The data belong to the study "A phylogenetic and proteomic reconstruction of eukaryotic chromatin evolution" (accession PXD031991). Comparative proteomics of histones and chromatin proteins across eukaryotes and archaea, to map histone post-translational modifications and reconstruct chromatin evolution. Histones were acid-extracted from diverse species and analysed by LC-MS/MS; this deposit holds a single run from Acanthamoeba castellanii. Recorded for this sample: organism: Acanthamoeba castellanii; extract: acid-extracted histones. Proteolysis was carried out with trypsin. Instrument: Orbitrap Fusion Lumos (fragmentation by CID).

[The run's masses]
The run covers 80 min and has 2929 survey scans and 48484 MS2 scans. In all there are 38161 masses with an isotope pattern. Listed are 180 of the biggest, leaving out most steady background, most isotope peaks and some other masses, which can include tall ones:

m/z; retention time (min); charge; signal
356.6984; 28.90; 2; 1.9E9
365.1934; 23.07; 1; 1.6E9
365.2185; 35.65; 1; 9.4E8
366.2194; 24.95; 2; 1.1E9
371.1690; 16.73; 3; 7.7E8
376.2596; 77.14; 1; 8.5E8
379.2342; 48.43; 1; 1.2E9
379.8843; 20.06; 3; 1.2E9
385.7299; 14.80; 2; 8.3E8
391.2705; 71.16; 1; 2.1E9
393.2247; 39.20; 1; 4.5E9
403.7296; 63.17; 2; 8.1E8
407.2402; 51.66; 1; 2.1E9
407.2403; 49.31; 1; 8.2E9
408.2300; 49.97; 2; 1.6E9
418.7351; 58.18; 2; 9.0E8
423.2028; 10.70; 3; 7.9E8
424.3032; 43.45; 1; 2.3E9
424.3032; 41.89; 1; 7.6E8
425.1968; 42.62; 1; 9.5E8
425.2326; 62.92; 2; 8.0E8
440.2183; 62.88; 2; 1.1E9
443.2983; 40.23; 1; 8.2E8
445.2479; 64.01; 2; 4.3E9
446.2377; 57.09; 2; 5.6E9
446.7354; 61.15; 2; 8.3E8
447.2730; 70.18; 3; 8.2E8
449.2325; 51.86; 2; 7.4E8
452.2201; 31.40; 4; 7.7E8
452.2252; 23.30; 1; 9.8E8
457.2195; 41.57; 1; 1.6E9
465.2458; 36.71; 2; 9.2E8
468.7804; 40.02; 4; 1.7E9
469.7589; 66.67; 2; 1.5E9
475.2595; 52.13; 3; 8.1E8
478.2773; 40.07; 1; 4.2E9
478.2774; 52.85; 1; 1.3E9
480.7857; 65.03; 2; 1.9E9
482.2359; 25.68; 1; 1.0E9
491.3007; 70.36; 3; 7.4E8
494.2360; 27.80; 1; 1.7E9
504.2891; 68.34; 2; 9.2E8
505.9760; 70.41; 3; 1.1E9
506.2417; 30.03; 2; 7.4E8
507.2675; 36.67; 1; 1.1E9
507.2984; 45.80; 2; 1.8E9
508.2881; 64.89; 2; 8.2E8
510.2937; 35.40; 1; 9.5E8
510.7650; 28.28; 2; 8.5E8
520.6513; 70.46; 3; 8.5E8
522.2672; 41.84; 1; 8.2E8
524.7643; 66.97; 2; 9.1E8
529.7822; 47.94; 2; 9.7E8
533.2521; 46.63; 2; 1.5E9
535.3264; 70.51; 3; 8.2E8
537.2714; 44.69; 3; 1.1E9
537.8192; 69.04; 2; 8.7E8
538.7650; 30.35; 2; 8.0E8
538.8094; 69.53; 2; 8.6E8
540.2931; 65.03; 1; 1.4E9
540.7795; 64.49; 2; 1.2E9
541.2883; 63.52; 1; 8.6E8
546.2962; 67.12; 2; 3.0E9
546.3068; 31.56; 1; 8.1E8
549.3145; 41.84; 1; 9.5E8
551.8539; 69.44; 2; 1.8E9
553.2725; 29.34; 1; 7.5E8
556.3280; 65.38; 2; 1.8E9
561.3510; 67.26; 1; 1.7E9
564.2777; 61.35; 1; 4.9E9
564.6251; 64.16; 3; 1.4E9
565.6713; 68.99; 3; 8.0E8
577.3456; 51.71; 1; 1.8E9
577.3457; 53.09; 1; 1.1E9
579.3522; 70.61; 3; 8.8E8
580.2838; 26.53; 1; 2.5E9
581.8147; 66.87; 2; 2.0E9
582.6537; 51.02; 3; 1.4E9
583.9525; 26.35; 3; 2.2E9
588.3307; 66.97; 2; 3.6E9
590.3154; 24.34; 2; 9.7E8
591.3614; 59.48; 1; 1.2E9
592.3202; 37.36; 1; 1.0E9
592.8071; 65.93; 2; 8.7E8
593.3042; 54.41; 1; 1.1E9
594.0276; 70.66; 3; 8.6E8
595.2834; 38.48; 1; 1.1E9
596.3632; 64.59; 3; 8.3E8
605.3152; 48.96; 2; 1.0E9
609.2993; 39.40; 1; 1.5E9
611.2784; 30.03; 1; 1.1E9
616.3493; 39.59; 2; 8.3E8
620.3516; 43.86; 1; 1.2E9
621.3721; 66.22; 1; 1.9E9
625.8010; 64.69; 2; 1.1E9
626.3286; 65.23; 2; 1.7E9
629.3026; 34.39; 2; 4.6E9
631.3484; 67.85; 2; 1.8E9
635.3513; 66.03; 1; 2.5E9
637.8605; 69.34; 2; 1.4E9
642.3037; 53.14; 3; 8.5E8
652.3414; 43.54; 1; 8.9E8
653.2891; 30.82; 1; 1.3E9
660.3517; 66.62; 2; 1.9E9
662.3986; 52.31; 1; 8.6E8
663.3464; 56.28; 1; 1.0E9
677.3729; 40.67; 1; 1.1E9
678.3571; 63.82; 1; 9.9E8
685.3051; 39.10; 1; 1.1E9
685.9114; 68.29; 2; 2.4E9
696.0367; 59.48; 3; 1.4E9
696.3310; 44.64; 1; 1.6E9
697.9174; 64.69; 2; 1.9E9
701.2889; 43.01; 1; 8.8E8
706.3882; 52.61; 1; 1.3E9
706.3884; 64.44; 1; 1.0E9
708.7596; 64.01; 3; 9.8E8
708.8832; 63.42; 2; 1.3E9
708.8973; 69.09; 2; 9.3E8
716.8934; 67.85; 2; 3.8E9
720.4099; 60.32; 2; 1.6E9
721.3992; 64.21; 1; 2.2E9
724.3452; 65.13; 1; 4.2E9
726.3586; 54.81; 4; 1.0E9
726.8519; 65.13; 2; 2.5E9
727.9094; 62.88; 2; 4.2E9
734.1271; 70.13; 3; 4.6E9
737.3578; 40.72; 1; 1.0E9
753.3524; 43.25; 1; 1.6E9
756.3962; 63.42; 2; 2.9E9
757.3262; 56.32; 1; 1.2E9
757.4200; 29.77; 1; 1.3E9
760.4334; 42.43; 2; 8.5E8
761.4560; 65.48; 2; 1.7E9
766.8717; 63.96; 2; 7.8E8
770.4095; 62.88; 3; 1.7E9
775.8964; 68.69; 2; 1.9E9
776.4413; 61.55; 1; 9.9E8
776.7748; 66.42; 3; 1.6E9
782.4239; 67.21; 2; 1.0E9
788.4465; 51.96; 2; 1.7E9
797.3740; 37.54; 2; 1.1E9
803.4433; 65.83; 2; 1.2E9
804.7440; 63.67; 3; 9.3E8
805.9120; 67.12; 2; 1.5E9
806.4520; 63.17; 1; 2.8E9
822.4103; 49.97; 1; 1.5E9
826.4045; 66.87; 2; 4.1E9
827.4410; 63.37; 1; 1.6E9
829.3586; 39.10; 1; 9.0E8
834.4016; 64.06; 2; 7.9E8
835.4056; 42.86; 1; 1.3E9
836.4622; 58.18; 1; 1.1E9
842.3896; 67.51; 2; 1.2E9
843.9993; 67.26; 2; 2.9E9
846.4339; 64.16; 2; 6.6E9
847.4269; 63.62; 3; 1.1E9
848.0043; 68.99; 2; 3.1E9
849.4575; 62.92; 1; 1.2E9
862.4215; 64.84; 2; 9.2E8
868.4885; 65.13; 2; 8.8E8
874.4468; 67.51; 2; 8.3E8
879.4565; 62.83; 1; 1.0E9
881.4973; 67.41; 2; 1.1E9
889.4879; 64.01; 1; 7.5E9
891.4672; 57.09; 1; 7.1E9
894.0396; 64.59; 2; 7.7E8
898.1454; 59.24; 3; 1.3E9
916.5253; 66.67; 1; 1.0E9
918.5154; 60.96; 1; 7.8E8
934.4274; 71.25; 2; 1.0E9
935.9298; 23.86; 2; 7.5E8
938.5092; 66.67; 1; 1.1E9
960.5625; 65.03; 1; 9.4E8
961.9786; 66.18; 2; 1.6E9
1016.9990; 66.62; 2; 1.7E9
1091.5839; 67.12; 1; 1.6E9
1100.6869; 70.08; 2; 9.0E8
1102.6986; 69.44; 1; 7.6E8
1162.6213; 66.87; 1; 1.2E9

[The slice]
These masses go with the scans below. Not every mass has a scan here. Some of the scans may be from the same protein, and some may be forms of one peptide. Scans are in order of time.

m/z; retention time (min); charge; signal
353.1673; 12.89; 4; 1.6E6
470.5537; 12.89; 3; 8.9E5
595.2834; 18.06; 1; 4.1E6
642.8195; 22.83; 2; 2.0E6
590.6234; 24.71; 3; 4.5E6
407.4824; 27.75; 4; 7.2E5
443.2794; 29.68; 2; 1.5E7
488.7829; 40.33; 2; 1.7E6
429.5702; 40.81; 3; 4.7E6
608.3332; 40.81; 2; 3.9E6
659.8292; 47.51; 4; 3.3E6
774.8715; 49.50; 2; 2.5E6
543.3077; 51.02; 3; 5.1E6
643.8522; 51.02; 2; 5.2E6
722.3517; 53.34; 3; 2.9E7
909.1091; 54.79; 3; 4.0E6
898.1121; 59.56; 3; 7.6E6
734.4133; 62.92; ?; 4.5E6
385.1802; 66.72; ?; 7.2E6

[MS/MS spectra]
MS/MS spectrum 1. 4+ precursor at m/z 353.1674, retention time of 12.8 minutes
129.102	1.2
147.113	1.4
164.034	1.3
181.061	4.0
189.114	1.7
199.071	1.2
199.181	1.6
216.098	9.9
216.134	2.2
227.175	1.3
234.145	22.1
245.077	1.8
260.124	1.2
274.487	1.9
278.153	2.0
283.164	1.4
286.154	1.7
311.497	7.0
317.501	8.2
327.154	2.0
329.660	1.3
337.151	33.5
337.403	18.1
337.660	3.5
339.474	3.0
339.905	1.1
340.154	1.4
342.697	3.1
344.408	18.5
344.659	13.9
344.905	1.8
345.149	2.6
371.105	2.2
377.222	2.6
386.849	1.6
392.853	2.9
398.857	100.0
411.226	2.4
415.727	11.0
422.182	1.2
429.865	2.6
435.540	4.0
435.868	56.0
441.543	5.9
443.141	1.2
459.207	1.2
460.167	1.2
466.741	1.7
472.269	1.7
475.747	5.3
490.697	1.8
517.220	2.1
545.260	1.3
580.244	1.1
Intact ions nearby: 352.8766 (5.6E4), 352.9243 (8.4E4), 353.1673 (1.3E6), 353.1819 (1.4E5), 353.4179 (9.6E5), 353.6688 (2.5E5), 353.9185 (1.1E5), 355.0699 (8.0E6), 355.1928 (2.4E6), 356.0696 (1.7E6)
Putative peptide: SQDEEHIGHVMK (prob. 99%)
Ions assigned:
mz,ion
147.113,y1
278.153,y2
377.222,y3
189.114,y3++
286.154,y5++
342.697,y6++
411.226,y7++
274.487,y7+++
475.747,y8++
317.501,y8+++
398.857,y10+++
441.543,y11+++
216.098,b2
460.167,b4
517.220,b9++
345.149,b9+++
129.102,y1-H2O
466.741,y8-H2O++
199.071,b2-NH3
443.141,b4-NH3
245.077,int DE

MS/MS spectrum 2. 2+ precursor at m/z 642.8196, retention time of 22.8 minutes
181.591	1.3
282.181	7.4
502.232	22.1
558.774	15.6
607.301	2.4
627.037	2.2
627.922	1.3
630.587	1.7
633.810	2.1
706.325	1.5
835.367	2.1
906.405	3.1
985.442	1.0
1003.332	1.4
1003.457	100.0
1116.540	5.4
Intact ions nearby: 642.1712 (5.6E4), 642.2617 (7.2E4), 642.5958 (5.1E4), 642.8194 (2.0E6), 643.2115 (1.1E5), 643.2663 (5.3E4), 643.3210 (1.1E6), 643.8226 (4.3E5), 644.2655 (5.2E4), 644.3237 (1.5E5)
Putative peptide: APIPAEEEATEK (prob. 99%)
Ions assigned:
mz,ion
706.325,y6
835.367,y7
906.405,y8
1003.457,y9
502.232,y9++
1116.540,y10
558.774,y10++
607.301,y11++
282.181,b3
985.442,y9-H2O
633.810,parent-H2O++

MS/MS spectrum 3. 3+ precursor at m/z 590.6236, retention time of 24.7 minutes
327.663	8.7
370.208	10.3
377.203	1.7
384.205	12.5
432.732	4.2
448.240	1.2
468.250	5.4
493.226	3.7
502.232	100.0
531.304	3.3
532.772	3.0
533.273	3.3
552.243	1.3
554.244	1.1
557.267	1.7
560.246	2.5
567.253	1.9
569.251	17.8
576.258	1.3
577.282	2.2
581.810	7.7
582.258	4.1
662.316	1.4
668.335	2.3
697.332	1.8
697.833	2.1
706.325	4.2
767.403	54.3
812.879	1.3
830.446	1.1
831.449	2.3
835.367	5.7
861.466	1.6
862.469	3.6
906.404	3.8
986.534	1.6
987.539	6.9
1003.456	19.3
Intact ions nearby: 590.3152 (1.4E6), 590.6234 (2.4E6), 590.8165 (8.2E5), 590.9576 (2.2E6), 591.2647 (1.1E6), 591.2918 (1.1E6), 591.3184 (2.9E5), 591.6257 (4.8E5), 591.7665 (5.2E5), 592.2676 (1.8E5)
Against scan 2, the neutral mass is about 485.22 Da heavier. Shared peaks include scan 2's y6, y7, y8, y9 and y9++. Shifted by that mass: that scan's b3 to 767.403 (b7 here).
Putative peptide: VDRDAPIPAEEEATEK (prob. 99%)
Ions assigned:
mz,ion
377.203,y3
448.240,y4
577.282,y5
706.325,y6
835.367,y7
906.404,y8
1003.456,y9
502.232,y9++
557.267,b5
327.663,b6++
767.403,b7
384.205,b7++
432.732,b8++
468.250,b9++
532.772,b10++
697.332,b13++
493.226,y9-H2O++
533.273,b10++ 13C
697.833,b13++ 13C

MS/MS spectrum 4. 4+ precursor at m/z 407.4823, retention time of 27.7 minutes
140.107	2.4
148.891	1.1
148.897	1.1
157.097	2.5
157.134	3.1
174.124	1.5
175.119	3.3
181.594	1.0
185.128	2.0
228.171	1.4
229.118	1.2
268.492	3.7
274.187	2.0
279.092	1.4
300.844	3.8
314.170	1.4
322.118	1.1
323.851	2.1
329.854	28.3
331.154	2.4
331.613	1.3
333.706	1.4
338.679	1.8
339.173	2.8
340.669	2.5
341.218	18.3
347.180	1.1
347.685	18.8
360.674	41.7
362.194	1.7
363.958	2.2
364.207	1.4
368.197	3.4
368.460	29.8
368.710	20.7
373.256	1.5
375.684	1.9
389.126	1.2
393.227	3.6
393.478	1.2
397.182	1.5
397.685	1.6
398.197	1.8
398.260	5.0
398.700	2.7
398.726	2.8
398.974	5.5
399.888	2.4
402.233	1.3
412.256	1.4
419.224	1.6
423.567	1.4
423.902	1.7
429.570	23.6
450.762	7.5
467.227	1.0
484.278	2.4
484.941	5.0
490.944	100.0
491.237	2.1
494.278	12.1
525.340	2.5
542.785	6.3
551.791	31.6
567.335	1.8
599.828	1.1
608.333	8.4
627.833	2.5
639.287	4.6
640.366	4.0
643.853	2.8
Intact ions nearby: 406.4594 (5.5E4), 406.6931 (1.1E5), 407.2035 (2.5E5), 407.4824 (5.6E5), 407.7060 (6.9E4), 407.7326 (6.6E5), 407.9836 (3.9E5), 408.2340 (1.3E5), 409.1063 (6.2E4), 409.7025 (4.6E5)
Putative peptide: GVK(prop)ALDSPHVGHVVR (prob. 90%)
Ions assigned:
mz,ion
175.119,y1
274.187,y2
373.256,y3
567.335,y5
333.706,y6++
402.233,y7++
268.492,y7+++
450.762,y8++
300.844,y8+++
494.278,y9++
329.854,y9+++
551.791,y10++
368.197,y10+++
608.333,y11++
643.853,y12++
429.570,y12+++
490.944,y13+++
368.460,y13++++
393.227,y14++++
157.097,b2
341.218,b3
412.256,b4
525.340,b5
640.366,b6
627.833,b12++
484.941,b14+++
542.785,y10-H2O++
157.134,int AL-CO
185.128,int AL
229.118,int LD
484.278,int K(prop)ALD
368.710,y13++++ 13C
393.478,y14++++ 13C

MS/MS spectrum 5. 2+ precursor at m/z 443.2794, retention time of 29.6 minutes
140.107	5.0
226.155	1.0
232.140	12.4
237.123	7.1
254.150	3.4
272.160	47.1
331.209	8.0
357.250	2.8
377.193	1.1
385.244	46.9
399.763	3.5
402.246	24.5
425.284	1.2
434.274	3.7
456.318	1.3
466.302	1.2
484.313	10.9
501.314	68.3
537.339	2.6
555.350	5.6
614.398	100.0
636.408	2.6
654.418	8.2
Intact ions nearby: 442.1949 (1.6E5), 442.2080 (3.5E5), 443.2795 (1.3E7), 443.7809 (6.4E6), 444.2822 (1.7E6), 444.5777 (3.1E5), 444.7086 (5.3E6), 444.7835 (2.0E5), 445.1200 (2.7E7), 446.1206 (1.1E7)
Putative peptide: SK(prop)IVAVGR (prob. 90%)
Ions assigned:
mz,ion
232.140,y2
331.209,y3
402.246,y4
501.314,y5
614.398,y6
399.763,y7++
272.160,b2
385.244,b3
484.313,b4
555.350,b5
654.418,b6
254.150,b2-H2O
466.302,b4-H2O
537.339,b5-H2O
636.408,b6-H2O
357.250,a3
456.318,a4
434.274,parent-H2O++

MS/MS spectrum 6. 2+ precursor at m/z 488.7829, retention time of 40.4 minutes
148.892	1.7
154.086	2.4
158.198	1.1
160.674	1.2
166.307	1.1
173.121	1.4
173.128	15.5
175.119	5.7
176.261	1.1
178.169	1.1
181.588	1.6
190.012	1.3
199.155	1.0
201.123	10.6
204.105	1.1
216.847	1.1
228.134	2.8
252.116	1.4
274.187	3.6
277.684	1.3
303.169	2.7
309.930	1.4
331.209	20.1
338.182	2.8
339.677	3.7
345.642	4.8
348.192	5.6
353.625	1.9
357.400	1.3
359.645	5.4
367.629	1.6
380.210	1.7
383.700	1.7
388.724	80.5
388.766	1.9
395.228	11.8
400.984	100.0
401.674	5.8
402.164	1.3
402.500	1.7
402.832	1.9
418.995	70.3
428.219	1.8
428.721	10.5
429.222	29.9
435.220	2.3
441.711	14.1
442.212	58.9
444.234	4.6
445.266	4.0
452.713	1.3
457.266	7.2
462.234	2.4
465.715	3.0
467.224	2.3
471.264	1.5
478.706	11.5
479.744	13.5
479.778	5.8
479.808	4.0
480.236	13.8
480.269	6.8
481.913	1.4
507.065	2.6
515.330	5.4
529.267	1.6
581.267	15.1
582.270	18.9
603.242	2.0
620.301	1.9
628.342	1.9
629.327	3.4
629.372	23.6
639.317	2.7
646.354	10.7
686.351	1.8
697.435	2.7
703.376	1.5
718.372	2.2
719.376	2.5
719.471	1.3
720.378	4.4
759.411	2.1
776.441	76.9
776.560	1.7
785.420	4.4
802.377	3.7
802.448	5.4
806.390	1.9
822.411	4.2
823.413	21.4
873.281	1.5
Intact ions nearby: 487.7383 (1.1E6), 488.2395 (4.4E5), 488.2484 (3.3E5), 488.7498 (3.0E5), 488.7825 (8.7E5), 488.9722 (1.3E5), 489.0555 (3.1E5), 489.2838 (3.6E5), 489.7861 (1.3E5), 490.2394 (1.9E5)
Putative peptide: SLFNK(prop)GVR (prob. 90%)
Ions assigned:
mz,ion
175.119,y1
274.187,y2
331.209,y3
515.330,y4
629.372,y5
776.441,y6
388.724,y6++
445.266,y7++
201.123,b2
348.192,b3
462.234,b4
646.354,b5
703.376,b6
802.448,b7
759.411,y6-NH3
380.210,y6-NH3++
628.342,b5-H2O
629.327,b5-NH3
686.351,b6-NH3
785.420,b7-NH3
173.128,a2
479.778,parent-H2O++
480.269,parent-NH3++

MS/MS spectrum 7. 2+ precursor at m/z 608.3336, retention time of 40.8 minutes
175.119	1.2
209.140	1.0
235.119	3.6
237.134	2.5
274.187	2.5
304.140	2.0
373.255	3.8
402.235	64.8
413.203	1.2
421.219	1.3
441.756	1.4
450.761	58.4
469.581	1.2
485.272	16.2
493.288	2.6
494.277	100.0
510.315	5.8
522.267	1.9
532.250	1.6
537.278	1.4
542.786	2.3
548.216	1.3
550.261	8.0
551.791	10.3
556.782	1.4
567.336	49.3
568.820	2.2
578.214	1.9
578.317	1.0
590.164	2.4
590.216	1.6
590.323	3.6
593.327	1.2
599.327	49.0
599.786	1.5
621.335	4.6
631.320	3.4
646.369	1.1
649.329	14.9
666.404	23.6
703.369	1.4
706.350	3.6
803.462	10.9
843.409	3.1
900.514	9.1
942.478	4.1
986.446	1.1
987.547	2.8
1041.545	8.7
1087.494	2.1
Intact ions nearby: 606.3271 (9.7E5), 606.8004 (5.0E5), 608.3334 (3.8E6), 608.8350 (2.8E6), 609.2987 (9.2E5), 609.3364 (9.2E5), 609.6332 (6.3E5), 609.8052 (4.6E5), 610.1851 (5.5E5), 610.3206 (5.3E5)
Against scan 4, this peptide measures about 411.25 Da lighter. Shared peaks include that scan's y1, y2, y3, y5, y7++, y8++, y9++ and y10++.
Putative peptide: LDSPHVGHVVR (prob. 99%)
Ions assigned:
mz,ion
175.119,y1
274.187,y2
373.255,y3
510.315,y4
567.336,y5
666.404,y6
803.462,y7
402.235,y7++
900.514,y8
450.761,y8++
987.547,y9
494.277,y9++
551.791,y10++
413.203,b4
550.261,b5
649.329,b6
706.350,b7
843.409,b8
942.478,b9
1041.545,b10
493.288,y4-NH3
485.272,y9-H2O++
542.786,y10-H2O++
532.250,b5-H2O
631.320,b6-H2O
522.267,a5
621.335,a6
599.327,parent-H2O++
209.140,int HV-CO
235.119,int PH
237.134,int HV
421.219,int SPHV

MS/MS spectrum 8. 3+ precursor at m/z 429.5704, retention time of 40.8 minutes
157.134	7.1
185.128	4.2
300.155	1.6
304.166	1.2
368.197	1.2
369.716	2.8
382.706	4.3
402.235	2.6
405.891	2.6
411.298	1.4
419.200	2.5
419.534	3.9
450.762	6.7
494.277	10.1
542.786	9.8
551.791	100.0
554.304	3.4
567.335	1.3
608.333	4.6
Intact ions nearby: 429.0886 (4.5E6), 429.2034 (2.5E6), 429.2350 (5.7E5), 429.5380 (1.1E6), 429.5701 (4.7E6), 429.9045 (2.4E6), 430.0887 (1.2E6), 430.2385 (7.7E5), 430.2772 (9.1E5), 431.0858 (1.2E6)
Compared with scan 7, the neutral mass is about 71.04 Da heavier. The two peak together, so the shorter may have broken off the longer in the ion source. Shared peaks include that scan's y5, y7++, y8++, y9++ and y10++.
Putative peptide: ALDSPHVGHVVR (prob. 99%)
Ions assigned:
mz,ion
567.335,y5
402.235,y7++
450.762,y8++
494.277,y9++
551.791,y10++
368.197,y10+++
608.333,y11++
405.891,y11+++
185.128,b2
300.155,b3
542.786,y10-H2O++
157.134,a2

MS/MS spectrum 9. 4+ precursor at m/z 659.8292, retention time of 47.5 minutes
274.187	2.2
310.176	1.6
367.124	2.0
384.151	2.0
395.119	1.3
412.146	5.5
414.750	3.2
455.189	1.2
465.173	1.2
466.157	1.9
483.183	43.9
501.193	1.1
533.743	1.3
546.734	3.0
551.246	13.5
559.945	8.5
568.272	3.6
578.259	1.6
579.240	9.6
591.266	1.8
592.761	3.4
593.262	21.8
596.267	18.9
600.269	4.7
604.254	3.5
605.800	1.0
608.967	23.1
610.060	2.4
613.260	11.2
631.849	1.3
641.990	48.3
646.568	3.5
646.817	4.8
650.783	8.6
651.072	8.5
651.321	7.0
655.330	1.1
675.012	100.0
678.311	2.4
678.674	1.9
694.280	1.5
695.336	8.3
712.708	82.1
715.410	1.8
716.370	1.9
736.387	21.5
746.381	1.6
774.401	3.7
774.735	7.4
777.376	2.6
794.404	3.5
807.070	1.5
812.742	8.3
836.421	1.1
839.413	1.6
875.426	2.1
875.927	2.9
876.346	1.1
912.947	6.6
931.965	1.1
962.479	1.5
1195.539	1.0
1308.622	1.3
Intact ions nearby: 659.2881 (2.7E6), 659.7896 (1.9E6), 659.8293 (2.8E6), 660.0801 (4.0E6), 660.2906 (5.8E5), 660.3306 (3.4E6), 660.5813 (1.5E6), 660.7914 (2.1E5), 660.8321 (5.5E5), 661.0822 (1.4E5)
Putative peptide: EADNAIVVFGEGGDRYDIPKSEVR (prob. 99%)
Ions assigned:
mz,ion
274.187,y2
715.410,y6
414.750,y7++
631.849,y10++
746.381,y13++
839.413,y15++
559.945,y15+++
912.947,y16++
608.967,y16+++
962.479,y17++
641.990,y17+++
675.012,y18+++
712.708,y19+++
736.387,y20+++
774.401,y21+++
812.742,y22+++
836.421,y23+++
501.193,b5
412.146,b4-H2O
483.183,b5-H2O
596.267,b6-H2O
695.336,b7-H2O
794.404,b8-H2O
655.330,parent-H2O++++
774.735,y21+++ 13C

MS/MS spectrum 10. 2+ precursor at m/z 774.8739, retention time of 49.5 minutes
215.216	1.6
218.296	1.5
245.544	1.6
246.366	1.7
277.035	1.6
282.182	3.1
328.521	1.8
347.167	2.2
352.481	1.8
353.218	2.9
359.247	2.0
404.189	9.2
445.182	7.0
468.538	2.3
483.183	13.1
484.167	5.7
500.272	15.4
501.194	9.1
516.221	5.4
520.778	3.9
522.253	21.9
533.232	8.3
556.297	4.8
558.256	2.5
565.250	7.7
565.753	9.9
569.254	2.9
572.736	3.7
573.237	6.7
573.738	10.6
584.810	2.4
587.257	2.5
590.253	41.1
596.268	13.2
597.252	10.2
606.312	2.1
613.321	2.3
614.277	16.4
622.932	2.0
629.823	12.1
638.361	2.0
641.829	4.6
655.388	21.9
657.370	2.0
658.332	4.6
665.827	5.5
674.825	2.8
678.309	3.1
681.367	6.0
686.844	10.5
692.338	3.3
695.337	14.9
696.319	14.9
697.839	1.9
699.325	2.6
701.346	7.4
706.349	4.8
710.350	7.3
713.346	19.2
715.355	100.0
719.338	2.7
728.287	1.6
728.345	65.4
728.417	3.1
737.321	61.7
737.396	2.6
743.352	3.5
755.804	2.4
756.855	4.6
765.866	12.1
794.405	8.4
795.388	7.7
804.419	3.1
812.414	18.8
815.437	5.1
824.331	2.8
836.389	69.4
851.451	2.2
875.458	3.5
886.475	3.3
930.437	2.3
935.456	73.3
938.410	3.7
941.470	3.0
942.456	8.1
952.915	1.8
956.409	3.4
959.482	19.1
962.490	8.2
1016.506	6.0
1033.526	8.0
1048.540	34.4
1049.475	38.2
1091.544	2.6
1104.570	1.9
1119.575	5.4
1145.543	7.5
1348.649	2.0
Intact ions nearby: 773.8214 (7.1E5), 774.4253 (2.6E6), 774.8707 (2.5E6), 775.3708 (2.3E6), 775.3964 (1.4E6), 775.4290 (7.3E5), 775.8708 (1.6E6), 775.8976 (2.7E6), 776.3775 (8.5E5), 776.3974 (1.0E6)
Putative peptide: EADNAIVVFGEGGDR (prob. 90%)
Ions assigned:
mz,ion
347.167,y3
404.189,y4
533.232,y5
590.253,y6
737.321,y7
836.389,y8
935.456,y9
1048.540,y10
1119.575,y11
1348.649,y13
674.825,y13++
710.350,y14++
501.194,b5
614.277,b6
713.346,b7
812.414,b8
959.482,b9
1016.506,b10
1145.543,b11
665.827,y13-H2O++
701.346,y14-H2O++
483.183,b5-H2O
484.167,b5-NH3
596.268,b6-H2O
597.252,b6-NH3
695.337,b7-H2O
696.319,b7-NH3
794.405,b8-H2O
795.388,b8-NH3
941.470,b9-H2O
942.456,b9-NH3
765.866,parent-H2O++

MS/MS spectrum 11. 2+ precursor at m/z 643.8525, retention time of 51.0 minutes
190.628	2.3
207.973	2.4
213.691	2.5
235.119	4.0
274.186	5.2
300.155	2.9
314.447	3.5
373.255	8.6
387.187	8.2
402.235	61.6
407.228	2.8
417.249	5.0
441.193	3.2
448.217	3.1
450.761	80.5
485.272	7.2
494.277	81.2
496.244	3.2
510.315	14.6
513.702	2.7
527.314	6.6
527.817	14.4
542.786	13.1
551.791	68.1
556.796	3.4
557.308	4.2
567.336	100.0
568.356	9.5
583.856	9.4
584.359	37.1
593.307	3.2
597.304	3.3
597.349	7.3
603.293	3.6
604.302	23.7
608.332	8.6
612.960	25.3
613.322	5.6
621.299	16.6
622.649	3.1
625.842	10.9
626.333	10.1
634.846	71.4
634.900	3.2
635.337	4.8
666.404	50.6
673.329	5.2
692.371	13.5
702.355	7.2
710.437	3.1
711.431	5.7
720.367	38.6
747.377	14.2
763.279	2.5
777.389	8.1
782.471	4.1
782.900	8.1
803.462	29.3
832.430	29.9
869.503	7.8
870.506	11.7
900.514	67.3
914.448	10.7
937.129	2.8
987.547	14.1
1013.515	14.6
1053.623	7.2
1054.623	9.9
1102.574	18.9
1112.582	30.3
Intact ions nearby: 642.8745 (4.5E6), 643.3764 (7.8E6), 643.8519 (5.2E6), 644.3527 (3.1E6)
The same neutral mass as scan 8, in a different charge state, but 10 min later. The peaks in common include that scan's b3, y5, y7++, y8++, y9++, y10++ and y11++.
Putative peptide: ALDSPHVGHVVR (prob. 99%)
Ions assigned:
mz,ion
274.186,y2
373.255,y3
510.315,y4
567.336,y5
666.404,y6
803.462,y7
402.235,y7++
900.514,y8
450.761,y8++
987.547,y9
494.277,y9++
1102.574,y10
551.791,y10++
608.332,y11++
300.155,b3
387.187,b4
621.299,b6
720.367,b7
777.389,b8
914.448,b9
1013.515,b10
1112.582,b11
556.796,b11++
485.272,y9-H2O++
542.786,y10-H2O++
603.293,b6-H2O
702.355,b7-H2O
593.307,a6
692.371,a7
634.846,parent-H2O++
635.337,parent-NH3++
235.119,int PH

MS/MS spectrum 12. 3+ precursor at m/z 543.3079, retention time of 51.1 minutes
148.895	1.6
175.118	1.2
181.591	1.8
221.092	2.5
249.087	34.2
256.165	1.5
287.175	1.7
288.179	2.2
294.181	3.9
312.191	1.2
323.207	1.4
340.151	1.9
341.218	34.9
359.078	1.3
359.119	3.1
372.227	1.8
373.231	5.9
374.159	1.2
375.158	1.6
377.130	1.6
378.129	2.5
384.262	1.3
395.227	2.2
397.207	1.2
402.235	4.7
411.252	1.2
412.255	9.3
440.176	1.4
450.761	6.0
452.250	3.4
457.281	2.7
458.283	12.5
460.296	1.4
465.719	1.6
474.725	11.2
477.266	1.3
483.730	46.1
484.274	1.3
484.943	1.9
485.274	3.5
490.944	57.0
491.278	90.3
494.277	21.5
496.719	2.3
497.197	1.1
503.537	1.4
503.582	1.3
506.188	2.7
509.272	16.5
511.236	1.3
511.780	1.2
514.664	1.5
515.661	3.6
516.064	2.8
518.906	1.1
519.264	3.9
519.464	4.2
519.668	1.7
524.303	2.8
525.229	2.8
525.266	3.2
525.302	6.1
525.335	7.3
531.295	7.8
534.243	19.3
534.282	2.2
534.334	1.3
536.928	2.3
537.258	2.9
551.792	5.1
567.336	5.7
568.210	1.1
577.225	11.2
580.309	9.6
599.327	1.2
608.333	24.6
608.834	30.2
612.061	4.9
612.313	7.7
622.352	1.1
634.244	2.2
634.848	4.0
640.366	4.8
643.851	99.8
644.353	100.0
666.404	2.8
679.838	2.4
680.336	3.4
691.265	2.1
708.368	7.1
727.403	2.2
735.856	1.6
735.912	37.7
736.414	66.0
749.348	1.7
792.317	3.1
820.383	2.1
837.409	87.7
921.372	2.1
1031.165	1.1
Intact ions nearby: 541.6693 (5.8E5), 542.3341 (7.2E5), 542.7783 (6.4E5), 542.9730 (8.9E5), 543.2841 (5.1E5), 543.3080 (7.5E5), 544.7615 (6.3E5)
Putative peptide: GVK(prop)ALDSPHVGHVVR selected as M+1 (prob. 90%)
Ions assigned:
mz,ion
175.118,y1
567.336,y5
666.404,y6
402.235,y7++
450.761,y8++
494.277,y9++
551.792,y10++
608.333,y11++
643.851,y12++
735.912,y13++
490.944,y13+++
341.218,b3
412.255,b4
525.335,b5
640.366,b6
727.403,b7
485.274,y9-H2O++
599.327,y11-H2O++
634.848,y12-H2O++
323.207,b3-H2O
395.227,b4-NH3
622.352,b6-H2O
384.262,a4
484.274,int K(prop)ALD
491.278,y13+++ 13C
608.834,y11++ 13C
644.353,y12++ 13C
736.414,y13++ 13C

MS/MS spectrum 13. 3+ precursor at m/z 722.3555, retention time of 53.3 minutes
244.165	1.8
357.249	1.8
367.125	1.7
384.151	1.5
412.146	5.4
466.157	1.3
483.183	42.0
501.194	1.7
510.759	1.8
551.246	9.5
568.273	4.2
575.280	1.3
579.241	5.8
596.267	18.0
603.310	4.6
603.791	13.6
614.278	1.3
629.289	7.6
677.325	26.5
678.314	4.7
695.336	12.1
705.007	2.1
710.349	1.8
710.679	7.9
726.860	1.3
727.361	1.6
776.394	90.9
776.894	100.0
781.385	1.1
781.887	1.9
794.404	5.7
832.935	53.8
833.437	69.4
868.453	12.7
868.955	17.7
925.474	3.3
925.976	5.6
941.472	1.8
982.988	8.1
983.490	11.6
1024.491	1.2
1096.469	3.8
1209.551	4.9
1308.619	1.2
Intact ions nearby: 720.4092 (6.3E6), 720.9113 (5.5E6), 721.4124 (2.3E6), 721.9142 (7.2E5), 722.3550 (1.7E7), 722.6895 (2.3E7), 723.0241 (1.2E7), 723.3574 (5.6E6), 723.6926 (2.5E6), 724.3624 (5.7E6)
Relative to scan 9, the neutral mass is about 471.24 Da lighter. The peaks in common include that scan's b5. Moved by the same mass, divided by the ion's charge: scan 9's y6 to 244.165 (y2 here), y13++ to 510.759 (y9++ here), y15++ to 603.791 (y11++ here), y16++ to 677.325 (y12++ here), y17++ to 726.860 (y13++ here).
Putative peptide: EADNAIVVFGEGGDRYDIPK (prob. 99%)
Ions assigned:
mz,ion
244.165,y2
357.249,y3
510.759,y9++
575.280,y10++
603.791,y11++
677.325,y12++
726.860,y13++
776.394,y14++
832.935,y15++
868.453,y16++
925.474,y17++
982.988,y18++
501.194,b5
614.278,b6
412.146,b4-H2O
483.183,b5-H2O
596.267,b6-H2O
695.336,b7-H2O
794.404,b8-H2O
941.472,b9-H2O
727.361,y13++ 13C
776.894,y14++ 13C
833.437,y15++ 13C
868.955,y16++ 13C
925.976,y17++ 13C
983.490,y18++ 13C

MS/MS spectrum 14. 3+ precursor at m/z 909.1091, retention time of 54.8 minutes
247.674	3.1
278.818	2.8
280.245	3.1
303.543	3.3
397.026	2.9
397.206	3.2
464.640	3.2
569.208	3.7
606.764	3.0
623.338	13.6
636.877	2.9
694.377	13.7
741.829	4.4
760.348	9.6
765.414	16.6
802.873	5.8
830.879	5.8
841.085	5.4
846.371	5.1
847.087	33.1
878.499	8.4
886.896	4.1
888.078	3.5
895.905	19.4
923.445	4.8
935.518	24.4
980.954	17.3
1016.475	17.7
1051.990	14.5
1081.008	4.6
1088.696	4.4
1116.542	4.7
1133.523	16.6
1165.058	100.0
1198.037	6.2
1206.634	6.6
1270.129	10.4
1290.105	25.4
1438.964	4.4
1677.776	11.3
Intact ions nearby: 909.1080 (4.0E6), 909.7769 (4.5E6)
Putative peptide: DAPLPASMQAHEEAAGDVGLAAYEK(prop)K (prob. 70%); or DAPLPASMQAHEEAAGDVGLAAYEKK(prop) (prob. 20%)
Localization is not certain.
Ions assigned, taking the likeliest candidate:
mz,ion
623.338,y4
694.377,y5
765.414,y6
878.499,y7
935.518,y8
1206.634,y11
1081.008,y20++
1116.542,y21++
1165.058,y22++
1270.129,y24++
847.087,y24+++
397.206,b4
760.348,b15++
846.371,b17++
895.905,b18++
980.954,b20++
1016.475,b21++
1051.990,b22++
1133.523,b23++
1198.037,b24++
1290.105,b25++
886.896,b18-H2O++

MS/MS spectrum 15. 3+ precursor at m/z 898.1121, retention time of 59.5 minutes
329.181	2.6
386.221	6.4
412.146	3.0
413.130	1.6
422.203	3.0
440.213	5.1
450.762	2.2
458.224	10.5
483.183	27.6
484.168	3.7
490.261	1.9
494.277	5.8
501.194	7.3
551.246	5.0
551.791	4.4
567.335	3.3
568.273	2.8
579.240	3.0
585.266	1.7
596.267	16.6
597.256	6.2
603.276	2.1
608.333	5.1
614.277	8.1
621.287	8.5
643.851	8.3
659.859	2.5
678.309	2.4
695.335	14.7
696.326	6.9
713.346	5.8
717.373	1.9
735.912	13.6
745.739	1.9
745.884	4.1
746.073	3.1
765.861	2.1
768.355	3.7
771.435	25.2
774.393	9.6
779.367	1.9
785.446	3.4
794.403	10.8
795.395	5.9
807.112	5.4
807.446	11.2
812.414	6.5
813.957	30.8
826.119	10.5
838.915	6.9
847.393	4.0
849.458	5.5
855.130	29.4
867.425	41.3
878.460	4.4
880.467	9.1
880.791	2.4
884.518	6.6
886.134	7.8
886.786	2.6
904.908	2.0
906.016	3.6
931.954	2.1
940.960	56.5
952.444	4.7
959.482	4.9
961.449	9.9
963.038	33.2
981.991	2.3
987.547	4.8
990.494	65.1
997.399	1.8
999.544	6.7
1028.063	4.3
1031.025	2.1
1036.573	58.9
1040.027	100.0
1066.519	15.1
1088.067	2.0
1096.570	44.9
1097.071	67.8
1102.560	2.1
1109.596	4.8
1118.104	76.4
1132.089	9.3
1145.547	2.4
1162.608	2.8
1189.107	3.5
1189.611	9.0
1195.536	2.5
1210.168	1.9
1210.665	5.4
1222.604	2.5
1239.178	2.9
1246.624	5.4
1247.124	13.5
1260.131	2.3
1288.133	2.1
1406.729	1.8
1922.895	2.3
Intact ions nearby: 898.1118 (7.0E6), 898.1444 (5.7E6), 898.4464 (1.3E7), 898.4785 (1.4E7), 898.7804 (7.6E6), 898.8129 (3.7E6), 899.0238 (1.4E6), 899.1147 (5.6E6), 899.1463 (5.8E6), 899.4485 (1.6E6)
Against scan 9, the neutral mass is about 56.03 Da heavier. The peaks in common include that scan's b5. Moved by the same mass, divided by the ion's charge: scan 9's y6 to 771.435, y10++ to 659.859, y13++ to 774.393, y15++ to 867.425, y16++ to 940.960.
Putative peptide: EADNAIVVFGEGGDRYDIPK(prop)SEVR (prob. 70%)
Ions assigned:
mz,ion
490.261,y4
771.435,y6
386.221,y6++
884.518,y7
999.544,y8
1162.608,y9
659.859,y10++
717.373,y11++
745.884,y12++
774.393,y13++
838.915,y14++
867.425,y15++
940.960,y16++
990.494,y17++
1040.027,y18++
1096.570,y19++
1132.089,y20++
1189.107,y21++
1246.624,y22++
501.194,b5
614.277,b6
713.346,b7
812.414,b8
959.482,b9
1145.547,b11
765.861,b15++
847.393,b16++
904.908,b17++
961.449,b18++
329.181,y5-NH3++
931.954,y16-H2O++
1031.025,y18-H2O++
412.146,b4-H2O
413.130,b4-NH3
483.183,b5-H2O
484.168,b5-NH3
596.267,b6-H2O
597.256,b6-NH3
695.335,b7-H2O
696.326,b7-NH3
794.403,b8-H2O
952.444,b18-H2O++
1097.071,y19++ 13C
1189.611,y21++ 13C
1247.124,y22++ 13C

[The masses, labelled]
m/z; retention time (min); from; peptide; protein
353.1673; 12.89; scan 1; SQDEEHIGHVMK; Uncharacterized protein (A0A060HNZ6)
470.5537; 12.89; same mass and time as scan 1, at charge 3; SQDEEHIGHVMK; Uncharacterized protein (A0A060HNZ6)
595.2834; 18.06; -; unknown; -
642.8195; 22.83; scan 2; APIPAEEEATEK; Uncharacterized protein (A0A060HNZ6)
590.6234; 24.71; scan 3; VDRDAPIPAEEEATEK; Uncharacterized protein (A0A060HNZ6)
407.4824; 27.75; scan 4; GVK(prop)ALDSPHVGHVVR; Uncharacterized protein (A0A060HNZ6)
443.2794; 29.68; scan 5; SK(prop)IVAVGR; Uncharacterized protein (A0A060HNZ6)
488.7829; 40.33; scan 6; SLFNK(prop)GVR; Uncharacterized protein (A0A060HNZ6)
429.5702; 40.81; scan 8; ALDSPHVGHVVR; Uncharacterized protein (A0A060HNZ6)
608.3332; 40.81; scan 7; LDSPHVGHVVR; Uncharacterized protein (A0A060HNZ6)
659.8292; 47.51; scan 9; EADNAIVVFGEGGDRYDIPKSEVR; Uncharacterized protein (A0A060HNZ6)
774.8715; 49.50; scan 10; EADNAIVVFGEGGDR; Uncharacterized protein (A0A060HNZ6)
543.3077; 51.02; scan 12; GVK(prop)ALDSPHVGHVVR selected as M+1; Uncharacterized protein (A0A060HNZ6)
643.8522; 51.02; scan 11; ALDSPHVGHVVR; Uncharacterized protein (A0A060HNZ6)
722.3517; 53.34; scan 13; EADNAIVVFGEGGDRYDIPK; Uncharacterized protein (A0A060HNZ6)
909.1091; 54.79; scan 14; DAPLPASMQAHEEAAGDVGLAAYEK(prop)K (site uncertain); Uncharacterized protein (A0A060HNZ6)
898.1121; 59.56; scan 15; EADNAIVVFGEGGDRYDIPK(prop)SEVR (uncertain); Uncharacterized protein (A0A060HNZ6), if the peptide is right
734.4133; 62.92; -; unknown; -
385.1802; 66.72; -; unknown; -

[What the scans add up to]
- Scans 1, 2, 3, 4, 5, 6, 7, 8, 9, 10, 11, 12, 13 and 14: 12 peptides of Uncharacterized protein (NVIE_010650, A0A060HNZ6, Nitrososphaera viennensis). These scans cover residues 10-48, 72-97, 101-120, 141-148 and 164-179 of its 179 residues. Scan 15 may belong here too.